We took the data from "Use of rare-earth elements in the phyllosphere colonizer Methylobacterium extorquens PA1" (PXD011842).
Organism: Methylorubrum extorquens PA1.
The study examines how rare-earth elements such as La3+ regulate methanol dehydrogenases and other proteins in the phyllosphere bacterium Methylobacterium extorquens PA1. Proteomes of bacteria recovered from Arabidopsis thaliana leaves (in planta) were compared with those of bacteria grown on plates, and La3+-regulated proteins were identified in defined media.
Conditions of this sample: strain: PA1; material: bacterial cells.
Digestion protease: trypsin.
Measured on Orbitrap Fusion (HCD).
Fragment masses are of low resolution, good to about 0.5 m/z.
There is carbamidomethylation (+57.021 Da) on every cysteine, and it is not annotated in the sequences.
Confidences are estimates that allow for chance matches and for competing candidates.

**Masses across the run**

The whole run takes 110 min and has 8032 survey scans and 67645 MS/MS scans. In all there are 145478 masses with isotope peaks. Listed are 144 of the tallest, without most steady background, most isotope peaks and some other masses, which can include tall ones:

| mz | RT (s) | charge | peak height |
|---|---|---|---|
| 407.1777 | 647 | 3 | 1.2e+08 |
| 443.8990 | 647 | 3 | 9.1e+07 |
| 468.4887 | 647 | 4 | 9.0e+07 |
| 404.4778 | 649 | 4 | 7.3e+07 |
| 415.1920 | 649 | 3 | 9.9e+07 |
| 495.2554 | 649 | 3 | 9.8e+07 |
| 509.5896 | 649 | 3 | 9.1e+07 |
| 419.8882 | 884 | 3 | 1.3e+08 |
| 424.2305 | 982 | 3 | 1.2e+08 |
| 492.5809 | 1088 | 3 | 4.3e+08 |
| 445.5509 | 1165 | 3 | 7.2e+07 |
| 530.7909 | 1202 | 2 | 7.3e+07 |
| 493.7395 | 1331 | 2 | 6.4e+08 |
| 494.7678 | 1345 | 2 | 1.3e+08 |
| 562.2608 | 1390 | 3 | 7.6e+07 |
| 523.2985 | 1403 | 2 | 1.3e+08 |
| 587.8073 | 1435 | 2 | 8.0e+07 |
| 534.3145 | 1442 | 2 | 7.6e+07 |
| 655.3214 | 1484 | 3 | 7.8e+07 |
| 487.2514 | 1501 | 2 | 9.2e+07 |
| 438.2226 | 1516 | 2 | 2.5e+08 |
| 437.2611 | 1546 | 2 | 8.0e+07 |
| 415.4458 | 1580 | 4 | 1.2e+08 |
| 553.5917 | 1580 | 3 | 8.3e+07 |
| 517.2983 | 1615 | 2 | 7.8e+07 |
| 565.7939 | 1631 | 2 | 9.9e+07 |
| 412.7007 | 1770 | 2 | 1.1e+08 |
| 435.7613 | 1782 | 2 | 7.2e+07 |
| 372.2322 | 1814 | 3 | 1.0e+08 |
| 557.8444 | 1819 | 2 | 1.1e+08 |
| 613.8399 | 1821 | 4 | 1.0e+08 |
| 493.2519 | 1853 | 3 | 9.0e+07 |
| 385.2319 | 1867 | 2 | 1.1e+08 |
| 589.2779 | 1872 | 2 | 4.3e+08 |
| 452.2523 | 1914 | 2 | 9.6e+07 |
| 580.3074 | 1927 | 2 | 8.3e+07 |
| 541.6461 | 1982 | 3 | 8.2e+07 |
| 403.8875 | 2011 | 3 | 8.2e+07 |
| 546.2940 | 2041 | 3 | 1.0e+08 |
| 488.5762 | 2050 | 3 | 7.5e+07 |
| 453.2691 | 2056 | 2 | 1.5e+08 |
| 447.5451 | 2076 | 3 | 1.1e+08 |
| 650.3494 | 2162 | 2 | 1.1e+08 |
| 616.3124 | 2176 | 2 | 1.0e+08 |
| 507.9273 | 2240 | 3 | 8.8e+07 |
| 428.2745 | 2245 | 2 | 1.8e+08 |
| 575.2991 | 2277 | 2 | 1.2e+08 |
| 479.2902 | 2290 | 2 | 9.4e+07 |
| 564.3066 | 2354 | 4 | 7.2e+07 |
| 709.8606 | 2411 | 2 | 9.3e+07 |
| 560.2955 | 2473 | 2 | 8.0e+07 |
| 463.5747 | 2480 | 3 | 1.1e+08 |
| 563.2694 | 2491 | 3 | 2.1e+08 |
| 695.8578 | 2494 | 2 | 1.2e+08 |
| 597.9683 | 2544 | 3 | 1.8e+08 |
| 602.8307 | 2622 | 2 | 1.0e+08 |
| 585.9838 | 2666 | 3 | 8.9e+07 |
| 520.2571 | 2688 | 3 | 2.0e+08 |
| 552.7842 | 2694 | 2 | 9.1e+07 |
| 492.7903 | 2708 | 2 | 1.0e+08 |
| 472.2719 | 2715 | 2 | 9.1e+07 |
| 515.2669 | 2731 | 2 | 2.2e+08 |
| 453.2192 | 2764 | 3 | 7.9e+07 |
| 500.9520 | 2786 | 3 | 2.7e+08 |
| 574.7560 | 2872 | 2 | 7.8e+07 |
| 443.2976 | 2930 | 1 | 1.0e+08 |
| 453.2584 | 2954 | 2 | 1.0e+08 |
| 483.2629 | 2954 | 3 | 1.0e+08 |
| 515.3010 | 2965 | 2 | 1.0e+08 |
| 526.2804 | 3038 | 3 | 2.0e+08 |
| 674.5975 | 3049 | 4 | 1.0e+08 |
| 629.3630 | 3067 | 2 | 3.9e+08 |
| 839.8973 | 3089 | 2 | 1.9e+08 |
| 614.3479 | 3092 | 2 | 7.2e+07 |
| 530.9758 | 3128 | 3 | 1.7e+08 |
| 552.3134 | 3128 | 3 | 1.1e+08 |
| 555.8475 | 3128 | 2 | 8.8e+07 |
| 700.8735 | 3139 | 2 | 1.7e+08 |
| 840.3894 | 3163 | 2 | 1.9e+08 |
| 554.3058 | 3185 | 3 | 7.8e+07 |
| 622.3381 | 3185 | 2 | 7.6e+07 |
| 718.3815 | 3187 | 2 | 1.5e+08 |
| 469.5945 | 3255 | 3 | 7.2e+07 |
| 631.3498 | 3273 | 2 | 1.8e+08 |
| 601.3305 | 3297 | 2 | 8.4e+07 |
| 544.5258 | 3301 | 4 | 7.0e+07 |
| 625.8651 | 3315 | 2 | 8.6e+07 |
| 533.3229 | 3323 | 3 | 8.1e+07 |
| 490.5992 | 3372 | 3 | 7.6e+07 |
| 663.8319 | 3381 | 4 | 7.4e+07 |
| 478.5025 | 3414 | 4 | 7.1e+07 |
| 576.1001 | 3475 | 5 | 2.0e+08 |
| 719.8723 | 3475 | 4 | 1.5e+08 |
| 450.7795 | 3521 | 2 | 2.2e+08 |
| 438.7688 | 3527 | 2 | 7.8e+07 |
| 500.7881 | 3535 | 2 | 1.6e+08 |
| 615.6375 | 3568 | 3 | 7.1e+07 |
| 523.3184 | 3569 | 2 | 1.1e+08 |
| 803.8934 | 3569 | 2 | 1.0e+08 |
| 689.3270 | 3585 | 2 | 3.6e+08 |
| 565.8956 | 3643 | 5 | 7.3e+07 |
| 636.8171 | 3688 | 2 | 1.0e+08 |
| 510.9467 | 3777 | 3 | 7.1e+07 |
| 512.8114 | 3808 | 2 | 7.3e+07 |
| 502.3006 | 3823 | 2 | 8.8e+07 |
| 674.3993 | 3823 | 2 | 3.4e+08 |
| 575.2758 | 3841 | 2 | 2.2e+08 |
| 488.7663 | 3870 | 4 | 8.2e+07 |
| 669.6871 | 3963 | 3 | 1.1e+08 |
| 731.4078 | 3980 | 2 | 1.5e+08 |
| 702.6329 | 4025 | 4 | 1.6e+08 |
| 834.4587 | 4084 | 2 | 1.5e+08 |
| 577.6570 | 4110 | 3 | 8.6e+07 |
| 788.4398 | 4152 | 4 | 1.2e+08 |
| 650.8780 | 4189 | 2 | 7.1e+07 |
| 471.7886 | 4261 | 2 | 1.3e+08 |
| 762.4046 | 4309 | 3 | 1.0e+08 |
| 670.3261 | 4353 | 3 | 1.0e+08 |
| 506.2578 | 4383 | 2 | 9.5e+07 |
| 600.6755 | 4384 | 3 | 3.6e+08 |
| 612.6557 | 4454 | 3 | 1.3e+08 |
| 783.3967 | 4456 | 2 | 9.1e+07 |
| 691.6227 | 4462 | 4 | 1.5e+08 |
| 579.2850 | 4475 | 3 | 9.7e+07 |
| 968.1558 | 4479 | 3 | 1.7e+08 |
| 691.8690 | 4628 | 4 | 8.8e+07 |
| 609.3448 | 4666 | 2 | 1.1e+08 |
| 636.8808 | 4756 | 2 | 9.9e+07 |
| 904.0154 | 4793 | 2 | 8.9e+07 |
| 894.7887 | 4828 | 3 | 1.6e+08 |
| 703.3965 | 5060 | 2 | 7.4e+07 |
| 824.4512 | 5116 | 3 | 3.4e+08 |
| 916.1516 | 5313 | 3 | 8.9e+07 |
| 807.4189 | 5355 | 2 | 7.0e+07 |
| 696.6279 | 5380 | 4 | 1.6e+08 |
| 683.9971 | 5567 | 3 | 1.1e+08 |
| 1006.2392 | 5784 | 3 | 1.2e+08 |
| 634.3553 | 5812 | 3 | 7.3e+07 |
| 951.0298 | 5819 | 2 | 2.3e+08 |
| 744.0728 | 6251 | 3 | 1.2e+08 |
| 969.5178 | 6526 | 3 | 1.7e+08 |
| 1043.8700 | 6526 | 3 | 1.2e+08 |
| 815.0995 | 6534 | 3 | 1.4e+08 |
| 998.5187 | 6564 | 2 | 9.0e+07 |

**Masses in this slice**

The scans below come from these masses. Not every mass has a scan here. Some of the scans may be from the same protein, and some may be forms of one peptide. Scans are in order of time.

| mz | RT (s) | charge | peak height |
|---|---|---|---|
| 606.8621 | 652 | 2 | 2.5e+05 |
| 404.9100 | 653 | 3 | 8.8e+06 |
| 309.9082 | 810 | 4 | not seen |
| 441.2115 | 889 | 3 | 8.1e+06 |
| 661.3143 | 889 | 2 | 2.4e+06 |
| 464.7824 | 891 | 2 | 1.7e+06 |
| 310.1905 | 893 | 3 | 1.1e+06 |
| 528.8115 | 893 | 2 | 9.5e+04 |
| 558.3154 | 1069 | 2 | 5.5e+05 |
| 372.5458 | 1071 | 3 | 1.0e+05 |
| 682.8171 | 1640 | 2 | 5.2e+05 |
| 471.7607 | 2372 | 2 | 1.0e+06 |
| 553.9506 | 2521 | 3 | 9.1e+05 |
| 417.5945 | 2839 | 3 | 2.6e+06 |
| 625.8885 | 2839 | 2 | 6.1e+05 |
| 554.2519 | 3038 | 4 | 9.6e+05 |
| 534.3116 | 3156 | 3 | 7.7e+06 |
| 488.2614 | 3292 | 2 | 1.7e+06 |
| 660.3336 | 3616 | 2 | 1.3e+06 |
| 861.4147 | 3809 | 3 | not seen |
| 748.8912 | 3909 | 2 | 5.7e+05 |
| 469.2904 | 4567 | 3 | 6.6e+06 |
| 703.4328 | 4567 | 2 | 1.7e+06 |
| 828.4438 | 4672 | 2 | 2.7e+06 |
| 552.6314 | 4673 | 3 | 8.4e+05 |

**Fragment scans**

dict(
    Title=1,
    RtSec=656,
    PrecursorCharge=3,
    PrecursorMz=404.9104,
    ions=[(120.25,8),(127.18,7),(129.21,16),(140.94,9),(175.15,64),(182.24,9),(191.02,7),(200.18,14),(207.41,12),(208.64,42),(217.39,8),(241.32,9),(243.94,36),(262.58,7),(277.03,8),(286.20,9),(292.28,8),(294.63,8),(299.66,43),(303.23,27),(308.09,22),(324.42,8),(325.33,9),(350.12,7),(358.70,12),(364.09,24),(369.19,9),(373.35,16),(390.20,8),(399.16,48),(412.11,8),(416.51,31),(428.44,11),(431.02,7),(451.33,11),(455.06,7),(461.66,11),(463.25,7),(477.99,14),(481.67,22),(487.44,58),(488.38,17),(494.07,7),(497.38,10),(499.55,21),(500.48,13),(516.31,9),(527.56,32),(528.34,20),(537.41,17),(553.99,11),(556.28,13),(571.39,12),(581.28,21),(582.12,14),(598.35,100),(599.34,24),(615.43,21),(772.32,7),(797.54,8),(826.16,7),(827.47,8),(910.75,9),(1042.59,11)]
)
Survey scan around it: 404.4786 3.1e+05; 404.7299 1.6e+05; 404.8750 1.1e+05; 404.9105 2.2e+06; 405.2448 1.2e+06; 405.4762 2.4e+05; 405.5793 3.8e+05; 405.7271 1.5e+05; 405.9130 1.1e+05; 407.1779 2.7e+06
Ion assignments: {"598.35": "b5", "175.15": "y1", "487.44": "y4", "299.66": "b5++", "208.64": "y3++", "416.51": "y3", "303.23": "y2", "599.34": "b5 isotope", "364.09": "b6++", "308.09": "y5++", "615.43": "y5", "488.38": "y4 isotope", "286.20": "y2-NH3", "390.20": "b7-H2O++", "797.54": "b7"}
Putative IDs:
1) QRELAQAIKR (0.99)

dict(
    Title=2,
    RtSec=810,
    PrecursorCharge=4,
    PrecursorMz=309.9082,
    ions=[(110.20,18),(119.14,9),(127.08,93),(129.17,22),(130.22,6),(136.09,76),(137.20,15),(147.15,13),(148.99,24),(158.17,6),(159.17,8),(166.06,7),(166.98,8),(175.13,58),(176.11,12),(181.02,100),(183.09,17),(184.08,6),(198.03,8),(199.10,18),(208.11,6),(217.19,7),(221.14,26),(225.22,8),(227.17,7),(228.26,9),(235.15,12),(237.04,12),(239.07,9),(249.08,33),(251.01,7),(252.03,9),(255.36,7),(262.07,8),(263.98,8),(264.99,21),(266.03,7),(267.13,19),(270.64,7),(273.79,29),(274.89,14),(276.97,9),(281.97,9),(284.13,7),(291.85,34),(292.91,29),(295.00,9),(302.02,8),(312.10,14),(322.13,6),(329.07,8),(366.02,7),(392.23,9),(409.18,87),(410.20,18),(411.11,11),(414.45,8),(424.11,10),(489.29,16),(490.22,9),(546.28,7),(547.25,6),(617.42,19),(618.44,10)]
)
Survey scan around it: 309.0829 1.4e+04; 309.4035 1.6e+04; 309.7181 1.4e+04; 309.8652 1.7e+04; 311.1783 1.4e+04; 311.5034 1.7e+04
Ion assignments: {"409.18": "y3", "136.09": "imm(Y)", "175.13": "y1", "110.20": "imm(H)", "199.10": "a2", "410.20": "y3 isotope", "312.10": "y2", "424.11": "y7++", "546.28": "y4", "227.17": "b2"}
Putative IDs:
1) IIYGDEHPHR (0.98)

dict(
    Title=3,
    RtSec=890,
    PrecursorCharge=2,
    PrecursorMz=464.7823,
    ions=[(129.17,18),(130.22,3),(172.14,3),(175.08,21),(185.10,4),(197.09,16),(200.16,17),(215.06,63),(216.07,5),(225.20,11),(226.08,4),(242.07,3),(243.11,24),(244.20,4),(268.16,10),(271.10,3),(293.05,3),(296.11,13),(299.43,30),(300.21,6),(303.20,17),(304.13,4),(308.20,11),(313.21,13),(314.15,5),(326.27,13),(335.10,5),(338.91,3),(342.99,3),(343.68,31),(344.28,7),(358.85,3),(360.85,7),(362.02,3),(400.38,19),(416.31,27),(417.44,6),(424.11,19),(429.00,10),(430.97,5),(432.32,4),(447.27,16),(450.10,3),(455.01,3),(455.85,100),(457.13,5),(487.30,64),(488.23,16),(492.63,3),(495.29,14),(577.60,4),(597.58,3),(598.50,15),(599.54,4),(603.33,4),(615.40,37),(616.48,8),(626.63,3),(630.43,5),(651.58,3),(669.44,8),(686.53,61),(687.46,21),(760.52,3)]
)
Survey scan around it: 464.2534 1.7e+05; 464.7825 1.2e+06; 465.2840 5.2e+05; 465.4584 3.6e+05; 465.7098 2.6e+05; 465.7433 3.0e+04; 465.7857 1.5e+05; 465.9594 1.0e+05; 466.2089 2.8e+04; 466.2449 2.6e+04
Relative to scan 1, this peptide measures about 284.16 Da lighter. Recurring here: that scan's y1, y2, y3, y4, y5 and y5++.
Ion assignments: {"455.85": "precursor-H2O++", "487.30": "y4", "215.06": "a2", "686.53": "y6", "615.40": "y5", "343.68": "y6++", "416.31": "y3", "243.11": "b2", "687.46": "y6 isotope", "175.08": "y1", "424.11": "b4-H2O", "400.38": "y7++", "303.20": "y2", "488.23": "y4 isotope", "495.29": "b5-H2O", "296.11": "b3-H2O", "225.20": "b2-H2O", "308.20": "y5++", "669.44": "y6-NH3", "616.48": "y5 isotope", "417.44": "y3 isotope"}
Putative IDs:
1) ELAQAIKR (0.99)

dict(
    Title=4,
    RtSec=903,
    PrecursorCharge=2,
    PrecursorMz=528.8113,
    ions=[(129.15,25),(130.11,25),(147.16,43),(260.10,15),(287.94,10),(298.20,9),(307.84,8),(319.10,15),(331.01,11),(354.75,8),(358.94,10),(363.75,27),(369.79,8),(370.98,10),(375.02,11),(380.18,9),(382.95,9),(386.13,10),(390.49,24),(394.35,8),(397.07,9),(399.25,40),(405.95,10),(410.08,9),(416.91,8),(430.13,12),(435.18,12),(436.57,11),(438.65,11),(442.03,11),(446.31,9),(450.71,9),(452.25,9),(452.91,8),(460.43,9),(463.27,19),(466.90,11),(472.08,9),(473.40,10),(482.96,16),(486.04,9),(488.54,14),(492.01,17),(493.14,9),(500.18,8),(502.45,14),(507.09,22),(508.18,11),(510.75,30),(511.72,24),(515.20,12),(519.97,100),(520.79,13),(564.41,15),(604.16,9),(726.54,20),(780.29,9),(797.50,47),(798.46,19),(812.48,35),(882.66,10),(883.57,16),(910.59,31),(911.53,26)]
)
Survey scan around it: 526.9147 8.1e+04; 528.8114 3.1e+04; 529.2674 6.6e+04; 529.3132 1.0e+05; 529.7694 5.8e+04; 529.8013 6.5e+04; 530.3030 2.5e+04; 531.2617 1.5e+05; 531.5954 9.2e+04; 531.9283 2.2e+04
Ion assignments: none made
Putative IDs: no peptide assigned

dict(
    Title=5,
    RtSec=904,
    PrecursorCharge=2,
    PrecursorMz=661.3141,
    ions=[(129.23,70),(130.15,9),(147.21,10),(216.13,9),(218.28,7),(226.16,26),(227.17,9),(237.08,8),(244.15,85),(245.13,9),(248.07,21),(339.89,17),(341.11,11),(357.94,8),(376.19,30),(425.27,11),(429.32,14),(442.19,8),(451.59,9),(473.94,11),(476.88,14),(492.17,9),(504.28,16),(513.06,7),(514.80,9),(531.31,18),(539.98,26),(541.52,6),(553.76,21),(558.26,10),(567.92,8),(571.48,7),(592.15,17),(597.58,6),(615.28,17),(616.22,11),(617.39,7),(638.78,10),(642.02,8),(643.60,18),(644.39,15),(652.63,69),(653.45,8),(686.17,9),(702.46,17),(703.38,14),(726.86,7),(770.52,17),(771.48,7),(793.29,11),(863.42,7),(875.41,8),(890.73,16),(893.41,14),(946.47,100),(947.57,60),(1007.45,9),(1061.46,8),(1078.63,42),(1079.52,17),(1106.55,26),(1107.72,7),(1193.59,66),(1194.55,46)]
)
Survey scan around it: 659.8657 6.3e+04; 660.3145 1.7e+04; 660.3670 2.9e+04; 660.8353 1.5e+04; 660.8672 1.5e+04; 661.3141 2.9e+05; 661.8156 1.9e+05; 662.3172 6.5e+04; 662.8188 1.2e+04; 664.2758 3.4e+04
Ion assignments: {"946.47": "y9", "244.15": "y2", "129.23": "y1-H2O", "652.63": "precursor-H2O++", "1193.59": "y11", "947.57": "y9 isotope", "1194.55": "y11 isotope", "1078.63": "b10", "376.19": "b3", "226.16": "y2-H2O", "539.98": "b10++", "1106.55": "y10", "553.76": "y10++", "1079.52": "b10 isotope", "615.28": "y6", "702.46": "y7", "504.28": "b9++", "893.41": "b8", "429.32": "y4", "473.94": "y9++", "425.27": "y8++", "558.26": "y5", "147.21": "y1", "1007.45": "b9", "216.13": "b2", "1061.46": "b10-NH3", "875.41": "b8-H2O", "1107.72": "y10 isotope", "597.58": "y11++"}
Putative IDs:
1) KSCPFSGENAPK (0.99)

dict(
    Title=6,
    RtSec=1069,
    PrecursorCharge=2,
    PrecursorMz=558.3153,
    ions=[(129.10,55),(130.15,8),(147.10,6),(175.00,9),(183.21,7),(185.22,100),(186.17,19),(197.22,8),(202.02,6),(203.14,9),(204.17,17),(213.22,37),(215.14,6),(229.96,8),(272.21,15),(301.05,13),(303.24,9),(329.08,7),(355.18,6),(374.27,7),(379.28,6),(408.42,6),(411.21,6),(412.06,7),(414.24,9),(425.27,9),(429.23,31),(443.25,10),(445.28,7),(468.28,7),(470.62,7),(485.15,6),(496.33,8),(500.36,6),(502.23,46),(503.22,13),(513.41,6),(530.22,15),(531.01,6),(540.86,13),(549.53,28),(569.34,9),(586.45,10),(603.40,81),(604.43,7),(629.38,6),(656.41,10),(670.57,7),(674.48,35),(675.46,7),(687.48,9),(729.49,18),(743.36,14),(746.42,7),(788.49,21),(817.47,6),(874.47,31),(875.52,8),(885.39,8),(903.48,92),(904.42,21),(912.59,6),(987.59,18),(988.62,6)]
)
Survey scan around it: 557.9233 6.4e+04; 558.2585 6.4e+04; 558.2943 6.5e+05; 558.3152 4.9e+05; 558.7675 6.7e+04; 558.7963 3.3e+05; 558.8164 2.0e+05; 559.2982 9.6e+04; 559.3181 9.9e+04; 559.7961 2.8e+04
Ion assignments: {"129.10": "y1-H2O", "429.23": "y4", "874.47": "y8", "549.53": "precursor-H2O++", "987.59": "y9", "204.17": "y2", "530.22": "y5", "743.36": "y7", "586.45": "b5", "569.34": "b5-NH3", "687.48": "b6", "875.52": "y8 isotope", "988.62": "y9 isotope", "912.59": "b8", "355.18": "b3-H2O", "629.38": "y6", "411.21": "y4-H2O", "147.10": "y1"}
Putative IDs:
1) KLMNVTPQGK (0.99)

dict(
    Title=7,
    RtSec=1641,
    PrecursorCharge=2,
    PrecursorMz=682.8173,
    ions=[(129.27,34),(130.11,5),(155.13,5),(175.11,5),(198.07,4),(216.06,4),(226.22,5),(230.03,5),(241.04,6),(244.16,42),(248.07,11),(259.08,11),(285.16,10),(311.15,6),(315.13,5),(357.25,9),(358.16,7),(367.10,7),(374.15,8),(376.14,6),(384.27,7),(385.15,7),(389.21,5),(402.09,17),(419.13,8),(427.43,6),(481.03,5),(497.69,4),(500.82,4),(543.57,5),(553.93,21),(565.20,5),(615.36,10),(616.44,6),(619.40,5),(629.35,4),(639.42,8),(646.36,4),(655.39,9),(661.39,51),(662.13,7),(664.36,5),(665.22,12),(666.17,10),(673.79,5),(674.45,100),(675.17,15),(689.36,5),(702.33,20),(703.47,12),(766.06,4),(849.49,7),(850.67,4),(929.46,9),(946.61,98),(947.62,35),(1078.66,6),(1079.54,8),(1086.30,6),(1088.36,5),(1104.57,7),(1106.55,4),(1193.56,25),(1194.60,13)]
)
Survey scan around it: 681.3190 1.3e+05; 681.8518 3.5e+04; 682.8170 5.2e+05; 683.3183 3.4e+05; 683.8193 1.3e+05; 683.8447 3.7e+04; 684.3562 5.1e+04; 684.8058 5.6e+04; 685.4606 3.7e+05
Ion assignments: {"946.61": "y9", "244.16": "y2", "947.62": "y9 isotope", "1193.56": "y11", "553.93": "y10++", "702.33": "y7", "402.09": "b3-NH3", "1194.60": "y11 isotope", "703.47": "y7 isotope", "259.08": "b2", "615.36": "y6", "929.46": "y9-NH3", "419.13": "b3", "849.49": "y8", "1104.57": "b10-NH3", "673.79": "precursor-H2O++", "315.13": "y3", "226.22": "y2-H2O", "850.67": "y8 isotope", "646.36": "b5-NH3", "1106.55": "y10"}
Putative IDs:
1) K[Carbamyl]SCPFSGENAPK (0.45)
2) [Carbamyl]-KSCPFSGENAPK (0.40)

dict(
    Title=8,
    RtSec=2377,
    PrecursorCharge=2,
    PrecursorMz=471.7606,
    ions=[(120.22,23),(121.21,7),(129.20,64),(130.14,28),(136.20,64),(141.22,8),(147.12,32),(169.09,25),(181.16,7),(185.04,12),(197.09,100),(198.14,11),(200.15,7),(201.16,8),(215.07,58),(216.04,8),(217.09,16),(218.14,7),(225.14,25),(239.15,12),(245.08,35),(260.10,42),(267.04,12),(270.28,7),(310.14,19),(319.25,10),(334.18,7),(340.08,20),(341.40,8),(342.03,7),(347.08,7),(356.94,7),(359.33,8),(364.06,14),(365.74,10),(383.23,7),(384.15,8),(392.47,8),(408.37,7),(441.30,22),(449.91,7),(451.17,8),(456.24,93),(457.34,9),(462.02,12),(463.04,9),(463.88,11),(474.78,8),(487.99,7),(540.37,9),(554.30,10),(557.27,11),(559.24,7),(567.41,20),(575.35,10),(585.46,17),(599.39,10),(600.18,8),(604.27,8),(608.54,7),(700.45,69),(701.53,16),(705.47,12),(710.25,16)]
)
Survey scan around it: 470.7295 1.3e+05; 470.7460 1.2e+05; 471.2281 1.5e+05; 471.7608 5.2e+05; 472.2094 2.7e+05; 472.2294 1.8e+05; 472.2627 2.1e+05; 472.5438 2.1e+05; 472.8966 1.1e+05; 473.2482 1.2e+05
Ion assignments: {"456.24": "y4", "700.45": "y6", "129.20": "y1-H2O", "215.07": "a2", "260.10": "y2", "147.12": "y1", "225.14": "b2-H2O", "340.08": "b3-H2O", "585.46": "y5", "701.53": "y6 isotope", "457.34": "y4 isotope", "359.33": "y3"}
Putative IDs:
1) EIDEPVLK (0.99)

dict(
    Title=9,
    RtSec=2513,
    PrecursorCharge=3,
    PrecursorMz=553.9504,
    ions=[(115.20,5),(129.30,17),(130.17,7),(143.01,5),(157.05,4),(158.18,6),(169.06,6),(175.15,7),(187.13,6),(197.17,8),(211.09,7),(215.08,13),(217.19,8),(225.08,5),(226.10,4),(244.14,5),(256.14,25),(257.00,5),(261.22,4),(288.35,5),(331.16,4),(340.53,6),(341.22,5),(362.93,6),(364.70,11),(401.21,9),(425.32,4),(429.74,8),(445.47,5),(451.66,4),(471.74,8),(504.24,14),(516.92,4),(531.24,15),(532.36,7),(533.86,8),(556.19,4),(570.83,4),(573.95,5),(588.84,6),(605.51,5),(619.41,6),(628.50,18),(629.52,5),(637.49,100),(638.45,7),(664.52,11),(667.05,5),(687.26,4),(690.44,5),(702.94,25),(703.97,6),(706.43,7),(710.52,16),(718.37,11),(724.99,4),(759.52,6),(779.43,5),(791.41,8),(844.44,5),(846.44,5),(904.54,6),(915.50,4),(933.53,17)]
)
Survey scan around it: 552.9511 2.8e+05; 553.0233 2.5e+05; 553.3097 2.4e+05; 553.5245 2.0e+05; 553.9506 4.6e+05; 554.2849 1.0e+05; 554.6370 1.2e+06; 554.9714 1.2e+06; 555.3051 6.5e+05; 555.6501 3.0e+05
Ion assignments: {"637.49": "y11++", "702.94": "y12++", "256.14": "b3", "628.50": "y11-H2O++", "933.53": "y8", "531.24": "y9++", "504.24": "y4", "718.37": "y6", "471.74": "b9++", "175.15": "y1", "588.84": "y10++", "759.52": "y13++", "619.41": "y5", "846.44": "y7", "143.01": "b2", "915.50": "y8-H2O"}
Putative IDs:
1) AALMPDKSQVDESIR (0.99)

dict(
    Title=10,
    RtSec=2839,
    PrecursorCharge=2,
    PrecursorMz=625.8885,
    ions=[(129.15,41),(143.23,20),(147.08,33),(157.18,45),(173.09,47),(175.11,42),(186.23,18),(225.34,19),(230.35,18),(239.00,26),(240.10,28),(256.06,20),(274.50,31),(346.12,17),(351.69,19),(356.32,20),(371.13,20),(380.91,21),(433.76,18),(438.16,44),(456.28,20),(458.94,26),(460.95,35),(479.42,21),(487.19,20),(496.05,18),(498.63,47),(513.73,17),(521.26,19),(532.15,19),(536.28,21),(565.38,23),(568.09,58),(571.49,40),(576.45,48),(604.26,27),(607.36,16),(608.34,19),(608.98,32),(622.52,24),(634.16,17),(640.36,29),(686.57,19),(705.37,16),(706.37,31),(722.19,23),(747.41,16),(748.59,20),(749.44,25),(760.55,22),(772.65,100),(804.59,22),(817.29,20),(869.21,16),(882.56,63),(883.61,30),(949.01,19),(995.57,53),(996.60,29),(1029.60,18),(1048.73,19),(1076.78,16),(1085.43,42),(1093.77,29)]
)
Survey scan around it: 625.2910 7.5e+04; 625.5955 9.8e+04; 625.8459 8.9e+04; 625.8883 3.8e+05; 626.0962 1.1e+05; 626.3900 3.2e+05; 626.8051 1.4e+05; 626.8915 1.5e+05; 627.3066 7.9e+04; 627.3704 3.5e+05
Ion assignments: {"882.56": "y9", "995.57": "y10", "576.45": "y11++", "498.63": "y10++", "157.18": "y1-H2O", "175.11": "y1", "460.95": "b9++", "274.50": "y2", "883.61": "y9 isotope", "996.60": "y10 isotope", "565.38": "b5", "371.13": "y4-NH3", "256.06": "b2", "686.57": "y7", "1076.78": "b11"}
Putative IDs:
1) VRLPVQLGGGVR (0.99)

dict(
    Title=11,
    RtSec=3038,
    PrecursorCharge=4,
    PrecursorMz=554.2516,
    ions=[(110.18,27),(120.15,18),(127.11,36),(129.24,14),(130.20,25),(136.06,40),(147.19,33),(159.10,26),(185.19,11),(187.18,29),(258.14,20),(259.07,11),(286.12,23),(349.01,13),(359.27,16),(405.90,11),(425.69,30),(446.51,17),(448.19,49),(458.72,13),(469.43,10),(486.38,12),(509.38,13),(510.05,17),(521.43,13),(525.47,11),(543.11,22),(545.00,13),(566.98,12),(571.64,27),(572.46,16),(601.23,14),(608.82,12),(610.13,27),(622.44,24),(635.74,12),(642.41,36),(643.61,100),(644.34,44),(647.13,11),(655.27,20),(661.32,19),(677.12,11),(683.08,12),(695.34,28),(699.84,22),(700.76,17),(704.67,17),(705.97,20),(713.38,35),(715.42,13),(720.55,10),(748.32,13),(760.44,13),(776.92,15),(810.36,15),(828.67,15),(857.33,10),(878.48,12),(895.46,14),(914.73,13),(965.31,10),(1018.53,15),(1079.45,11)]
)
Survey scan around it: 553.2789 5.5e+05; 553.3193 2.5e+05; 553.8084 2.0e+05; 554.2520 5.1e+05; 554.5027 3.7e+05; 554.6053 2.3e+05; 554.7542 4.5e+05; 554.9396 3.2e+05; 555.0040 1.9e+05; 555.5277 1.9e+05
Ion assignments: none made
Putative IDs: no confident match

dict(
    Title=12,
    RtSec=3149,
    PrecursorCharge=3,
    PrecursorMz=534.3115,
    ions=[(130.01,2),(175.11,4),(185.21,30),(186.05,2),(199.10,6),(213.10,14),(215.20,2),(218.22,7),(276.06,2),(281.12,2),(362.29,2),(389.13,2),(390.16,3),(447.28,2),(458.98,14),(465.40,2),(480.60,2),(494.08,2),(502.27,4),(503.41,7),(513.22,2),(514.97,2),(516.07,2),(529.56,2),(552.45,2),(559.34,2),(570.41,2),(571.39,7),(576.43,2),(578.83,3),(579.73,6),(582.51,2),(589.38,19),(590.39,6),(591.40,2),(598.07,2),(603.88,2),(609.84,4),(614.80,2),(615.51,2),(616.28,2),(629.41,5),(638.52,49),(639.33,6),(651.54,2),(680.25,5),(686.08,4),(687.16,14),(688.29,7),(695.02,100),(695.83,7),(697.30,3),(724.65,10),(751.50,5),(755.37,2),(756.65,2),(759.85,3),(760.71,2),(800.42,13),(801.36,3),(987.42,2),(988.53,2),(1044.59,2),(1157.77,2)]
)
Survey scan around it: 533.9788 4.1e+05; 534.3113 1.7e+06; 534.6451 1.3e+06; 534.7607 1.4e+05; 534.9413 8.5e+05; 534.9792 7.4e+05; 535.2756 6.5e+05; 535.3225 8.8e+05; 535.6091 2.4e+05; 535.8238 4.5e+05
Ion assignments: {"695.02": "y13++", "638.52": "y12++", "185.21": "a2", "589.38": "y5", "213.10": "b2", "590.39": "y5 isotope", "751.50": "y14++", "175.11": "y1", "609.84": "y11++", "516.07": "y9++", "480.60": "y8++", "559.34": "y10++"}
Putative IDs:
1) VIIGTSAVRDPAFVR (0.99)

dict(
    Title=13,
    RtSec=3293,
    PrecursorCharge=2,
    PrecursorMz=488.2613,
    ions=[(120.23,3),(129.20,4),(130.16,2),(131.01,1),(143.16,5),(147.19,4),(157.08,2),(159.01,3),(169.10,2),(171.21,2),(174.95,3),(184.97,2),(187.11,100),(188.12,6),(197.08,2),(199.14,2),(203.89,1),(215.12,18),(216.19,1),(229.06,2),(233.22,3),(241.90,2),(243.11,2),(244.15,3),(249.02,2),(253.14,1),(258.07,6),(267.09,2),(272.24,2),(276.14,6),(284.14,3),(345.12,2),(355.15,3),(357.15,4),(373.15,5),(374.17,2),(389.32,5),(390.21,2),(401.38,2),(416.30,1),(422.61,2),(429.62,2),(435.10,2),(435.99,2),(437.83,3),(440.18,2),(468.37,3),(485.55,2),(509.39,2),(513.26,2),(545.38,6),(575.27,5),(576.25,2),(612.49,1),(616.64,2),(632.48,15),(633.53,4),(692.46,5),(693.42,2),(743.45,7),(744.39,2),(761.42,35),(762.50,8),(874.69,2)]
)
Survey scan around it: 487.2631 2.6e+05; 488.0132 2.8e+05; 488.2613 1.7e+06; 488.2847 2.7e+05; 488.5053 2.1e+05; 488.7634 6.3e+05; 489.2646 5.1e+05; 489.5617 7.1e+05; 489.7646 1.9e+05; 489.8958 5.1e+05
Ion assignments: {"187.11": "a2", "761.42": "y6", "215.12": "b2", "632.48": "y5", "762.50": "y6 isotope", "743.45": "y6-H2O", "276.14": "y2", "389.32": "y3", "575.27": "y4", "633.53": "y5 isotope", "129.20": "y1-H2O", "147.19": "y1", "437.83": "y7++", "390.21": "y3 isotope"}
Putative IDs:
1) TLEGWLEK (0.99)

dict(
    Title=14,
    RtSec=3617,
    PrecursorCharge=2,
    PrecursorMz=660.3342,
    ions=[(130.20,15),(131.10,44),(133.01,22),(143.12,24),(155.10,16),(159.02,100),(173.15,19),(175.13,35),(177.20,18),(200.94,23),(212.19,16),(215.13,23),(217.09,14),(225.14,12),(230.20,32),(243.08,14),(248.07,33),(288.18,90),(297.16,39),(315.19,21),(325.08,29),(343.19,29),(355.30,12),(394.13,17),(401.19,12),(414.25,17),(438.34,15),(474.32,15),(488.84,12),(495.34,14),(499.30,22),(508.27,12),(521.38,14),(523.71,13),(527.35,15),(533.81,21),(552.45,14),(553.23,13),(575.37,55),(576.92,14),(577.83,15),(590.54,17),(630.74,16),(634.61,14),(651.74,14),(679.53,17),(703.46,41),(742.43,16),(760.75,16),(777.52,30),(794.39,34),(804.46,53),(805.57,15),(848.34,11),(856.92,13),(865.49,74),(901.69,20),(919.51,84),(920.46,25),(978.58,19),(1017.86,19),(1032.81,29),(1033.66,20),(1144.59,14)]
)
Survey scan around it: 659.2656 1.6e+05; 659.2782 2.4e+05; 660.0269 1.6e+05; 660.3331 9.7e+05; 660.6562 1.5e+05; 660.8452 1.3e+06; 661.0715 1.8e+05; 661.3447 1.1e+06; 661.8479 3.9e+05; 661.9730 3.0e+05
Ion assignments: {"288.18": "b3 or y2", "919.51": "y7", "575.37": "y4", "804.46": "y6", "131.10": "a2", "703.46": "y5", "175.13": "y1", "920.46": "y7 isotope", "805.57": "y6 isotope", "474.32": "y3", "1144.59": "y9-NH3", "401.19": "b4"}
Putative IDs:
1) SAELDTQTWLR (0.99)

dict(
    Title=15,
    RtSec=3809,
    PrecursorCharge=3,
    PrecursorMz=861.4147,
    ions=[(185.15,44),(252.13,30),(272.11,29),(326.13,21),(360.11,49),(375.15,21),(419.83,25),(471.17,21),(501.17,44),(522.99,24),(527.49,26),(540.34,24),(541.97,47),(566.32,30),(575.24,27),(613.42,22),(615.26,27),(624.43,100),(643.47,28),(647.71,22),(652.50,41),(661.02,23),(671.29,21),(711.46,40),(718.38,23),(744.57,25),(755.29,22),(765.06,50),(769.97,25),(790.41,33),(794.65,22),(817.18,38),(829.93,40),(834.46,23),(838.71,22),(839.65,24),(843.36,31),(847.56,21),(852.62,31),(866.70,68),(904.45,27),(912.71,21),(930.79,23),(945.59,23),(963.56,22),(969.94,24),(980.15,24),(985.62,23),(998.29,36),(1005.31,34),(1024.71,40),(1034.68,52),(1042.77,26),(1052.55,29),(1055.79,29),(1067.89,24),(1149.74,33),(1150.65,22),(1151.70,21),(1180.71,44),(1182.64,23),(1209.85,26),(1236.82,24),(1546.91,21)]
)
Ion assignments: {"360.11": "b3", "1180.71": "y11", "652.50": "y6", "852.62": "y8", "272.11": "b2-NH3", "1055.79": "y21++", "1209.85": "b24-H2O++", "963.56": "y19++"}
Putative IDs:
1) CQALALTGDAANTDPACSLSPLHAK (0.90)

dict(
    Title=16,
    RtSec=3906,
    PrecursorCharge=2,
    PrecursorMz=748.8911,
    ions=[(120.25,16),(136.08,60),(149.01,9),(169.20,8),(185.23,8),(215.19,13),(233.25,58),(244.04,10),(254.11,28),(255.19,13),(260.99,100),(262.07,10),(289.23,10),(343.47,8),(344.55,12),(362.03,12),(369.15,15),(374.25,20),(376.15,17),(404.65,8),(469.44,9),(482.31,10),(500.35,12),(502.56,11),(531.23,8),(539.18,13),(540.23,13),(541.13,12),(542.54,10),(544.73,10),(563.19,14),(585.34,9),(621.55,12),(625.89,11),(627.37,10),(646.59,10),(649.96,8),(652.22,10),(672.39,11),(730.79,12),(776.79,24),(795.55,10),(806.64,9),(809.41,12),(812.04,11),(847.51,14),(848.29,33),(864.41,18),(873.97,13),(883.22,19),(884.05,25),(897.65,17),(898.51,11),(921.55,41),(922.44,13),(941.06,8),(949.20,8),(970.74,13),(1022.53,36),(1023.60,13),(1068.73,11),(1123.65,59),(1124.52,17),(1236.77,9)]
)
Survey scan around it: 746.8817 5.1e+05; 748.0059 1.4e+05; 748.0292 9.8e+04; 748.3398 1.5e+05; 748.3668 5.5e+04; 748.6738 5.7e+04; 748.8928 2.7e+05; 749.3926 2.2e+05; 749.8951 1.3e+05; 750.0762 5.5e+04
Ion assignments: {"260.99": "b2", "136.08": "imm(Y)", "1123.65": "y10", "233.25": "a2", "921.55": "y8", "1022.53": "y9", "374.25": "b3", "864.41": "y7", "376.15": "y3", "1124.52": "y10 isotope", "120.25": "imm(F)", "1023.60": "y9 isotope", "922.44": "y8 isotope", "539.18": "y4", "289.23": "y2", "652.22": "y5", "1236.77": "y11"}
Putative IDs:
1) IFLTTGDPIYSNR (0.99)

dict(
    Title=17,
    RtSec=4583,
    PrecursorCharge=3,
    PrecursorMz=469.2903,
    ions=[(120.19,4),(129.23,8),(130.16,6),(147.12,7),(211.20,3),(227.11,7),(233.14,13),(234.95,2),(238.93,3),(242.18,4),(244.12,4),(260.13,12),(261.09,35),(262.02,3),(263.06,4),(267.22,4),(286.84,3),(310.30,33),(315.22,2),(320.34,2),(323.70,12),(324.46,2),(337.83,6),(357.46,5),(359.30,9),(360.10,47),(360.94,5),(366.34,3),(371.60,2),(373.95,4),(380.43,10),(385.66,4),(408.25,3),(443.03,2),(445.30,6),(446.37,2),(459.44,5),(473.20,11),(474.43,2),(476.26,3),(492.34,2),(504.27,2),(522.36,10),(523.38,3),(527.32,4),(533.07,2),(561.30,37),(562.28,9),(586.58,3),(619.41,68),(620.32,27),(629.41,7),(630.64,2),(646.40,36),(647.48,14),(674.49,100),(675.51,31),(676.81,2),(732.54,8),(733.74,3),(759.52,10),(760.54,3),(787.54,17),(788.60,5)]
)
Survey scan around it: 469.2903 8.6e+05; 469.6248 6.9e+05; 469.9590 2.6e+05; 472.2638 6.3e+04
Ion assignments: {"674.49": "b6", "619.41": "y5", "561.30": "b5", "310.30": "y5++", "675.51": "b6 isotope", "620.32": "y5 isotope", "787.54": "b7", "260.13": "y2", "759.52": "a7", "522.36": "y4", "359.30": "y3", "562.28": "b5 isotope", "129.23": "y1-H2O", "732.54": "y6", "147.12": "y1", "227.11": "b2-NH3", "337.83": "b6++", "788.60": "b7 isotope", "242.18": "y2-H2O", "244.12": "b2", "120.19": "imm(F)", "733.74": "y6 isotope", "523.38": "y4 isotope"}
Putative IDs:
1) SRFLGLLPYVIK (0.99)

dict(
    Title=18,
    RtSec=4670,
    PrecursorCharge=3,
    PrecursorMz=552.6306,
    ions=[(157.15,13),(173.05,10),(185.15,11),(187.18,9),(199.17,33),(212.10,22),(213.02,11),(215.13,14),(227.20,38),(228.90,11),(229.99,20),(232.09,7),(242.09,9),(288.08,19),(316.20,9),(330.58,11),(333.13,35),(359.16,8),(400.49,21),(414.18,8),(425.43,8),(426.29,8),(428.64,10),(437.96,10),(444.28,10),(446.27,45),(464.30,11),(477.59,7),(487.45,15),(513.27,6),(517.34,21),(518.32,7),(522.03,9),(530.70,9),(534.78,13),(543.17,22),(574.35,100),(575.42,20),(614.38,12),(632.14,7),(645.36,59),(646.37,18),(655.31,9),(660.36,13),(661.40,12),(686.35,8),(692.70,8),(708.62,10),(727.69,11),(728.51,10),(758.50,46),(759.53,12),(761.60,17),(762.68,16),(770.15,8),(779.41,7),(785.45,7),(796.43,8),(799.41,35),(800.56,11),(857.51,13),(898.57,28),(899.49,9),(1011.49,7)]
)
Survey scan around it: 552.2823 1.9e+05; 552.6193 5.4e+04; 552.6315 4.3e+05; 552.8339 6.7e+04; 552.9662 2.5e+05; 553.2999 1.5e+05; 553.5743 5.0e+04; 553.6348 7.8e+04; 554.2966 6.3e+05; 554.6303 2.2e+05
Ion assignments: {"574.35": "y6", "645.36": "y7", "758.50": "y8", "446.27": "y4", "227.20": "b2", "799.41": "b7", "333.13": "y3", "199.17": "a2", "898.57": "b8", "517.34": "y5", "575.42": "y6 isotope", "646.37": "y7 isotope", "215.13": "y2-NH3", "857.51": "y9", "157.15": "y1-H2O", "759.53": "y8 isotope", "800.56": "b7 isotope", "316.20": "y3-NH3", "899.49": "b8 isotope", "1011.49": "b9", "518.32": "y5 isotope", "232.09": "y2"}
Putative IDs:
1) LLEPDCAVLAGAITGR (0.99)

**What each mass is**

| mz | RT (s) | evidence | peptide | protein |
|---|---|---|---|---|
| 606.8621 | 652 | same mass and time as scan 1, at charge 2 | QRELAQAIKR | rpsR |
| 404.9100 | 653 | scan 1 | QRELAQAIKR | rpsR |
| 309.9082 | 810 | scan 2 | IIYGDEHPHR | Urea carboxylase-associated family protein (A0A2N9ARR7) |
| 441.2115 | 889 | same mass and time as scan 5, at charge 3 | KSCPFSGENAPK | rpsR |
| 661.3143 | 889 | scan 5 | KSCPFSGENAPK | rpsR |
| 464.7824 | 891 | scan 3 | ELAQAIKR | rpsR |
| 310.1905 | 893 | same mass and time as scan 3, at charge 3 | ELAQAIKR | rpsR |
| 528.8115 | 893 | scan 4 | not assigned | - |
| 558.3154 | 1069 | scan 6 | KLMNVTPQGK | pqqE |
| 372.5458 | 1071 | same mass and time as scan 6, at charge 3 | KLMNVTPQGK | pqqE |
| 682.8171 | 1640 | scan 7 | K[Carbamyl]SCPFSGENAPK (site uncertain) | rpsR |
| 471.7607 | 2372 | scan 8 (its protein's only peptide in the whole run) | EIDEPVLK | C-type cytochrome (A0A1S1P997) (rests on one peptide) |
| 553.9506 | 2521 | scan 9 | AALMPDKSQVDESIR | pqqE |
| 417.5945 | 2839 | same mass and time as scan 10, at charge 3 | VRLPVQLGGGVR | hisA |
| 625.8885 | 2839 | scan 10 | VRLPVQLGGGVR | hisA |
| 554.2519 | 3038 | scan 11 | not assigned | - |
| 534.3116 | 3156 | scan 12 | VIIGTSAVRDPAFVR | hisA |
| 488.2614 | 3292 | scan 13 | TLEGWLEK | hisA |
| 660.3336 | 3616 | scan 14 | SAELDTQTWLR | pqqE |
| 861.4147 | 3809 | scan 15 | CQALALTGDAANTDPACSLSPLHAK | pqqE |
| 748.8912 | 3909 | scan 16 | IFLTTGDPIYSNR | Urea carboxylase-associated family protein (A0A2N9ARR7) |
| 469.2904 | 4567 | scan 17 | SRFLGLLPYVIK | rpsR |
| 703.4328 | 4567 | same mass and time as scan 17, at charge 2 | SRFLGLLPYVIK | rpsR |
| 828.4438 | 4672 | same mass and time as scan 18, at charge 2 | LLEPDCAVLAGAITGR | hisA |
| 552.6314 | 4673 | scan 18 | LLEPDCAVLAGAITGR | hisA |

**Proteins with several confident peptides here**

- Scans 1, 3, 5, 7 and 17: 4 peptides of Small ribosomal subunit protein bS18 (rpsR, A9W8G3, Methylorubrum extorquens). These scans cover residues 20-31 and 63-84 of its 84 residues.
- Scans 2 and 16: 2 peptides of Urea carboxylase-associated family protein (KEC54_13990, A0A2N9ARR7, Methylorubrum extorquens). These scans cover residues 62-74 and 103-112 of its 198 residues.
- Scans 6, 9, 14 and 15: 4 peptides of PqqA peptide cyclase (pqqE, A9W3R0, Methylorubrum extorquens). These scans cover residues 45-55, 204-218, 255-264 and 325-349 of its 384 residues.
- Scans 10, 12, 13 and 18: 4 peptides of 1-(5-phosphoribosyl)-5-[(5-phosphoribosylamino)methylideneamino] imidazole-4-carboxamide isomerase (hisA, A0A1S1P8S8, Methylorubrum extorquens). These scans cover residues 73-84, 88-95, 100-114 and 208-223 of its 255 residues.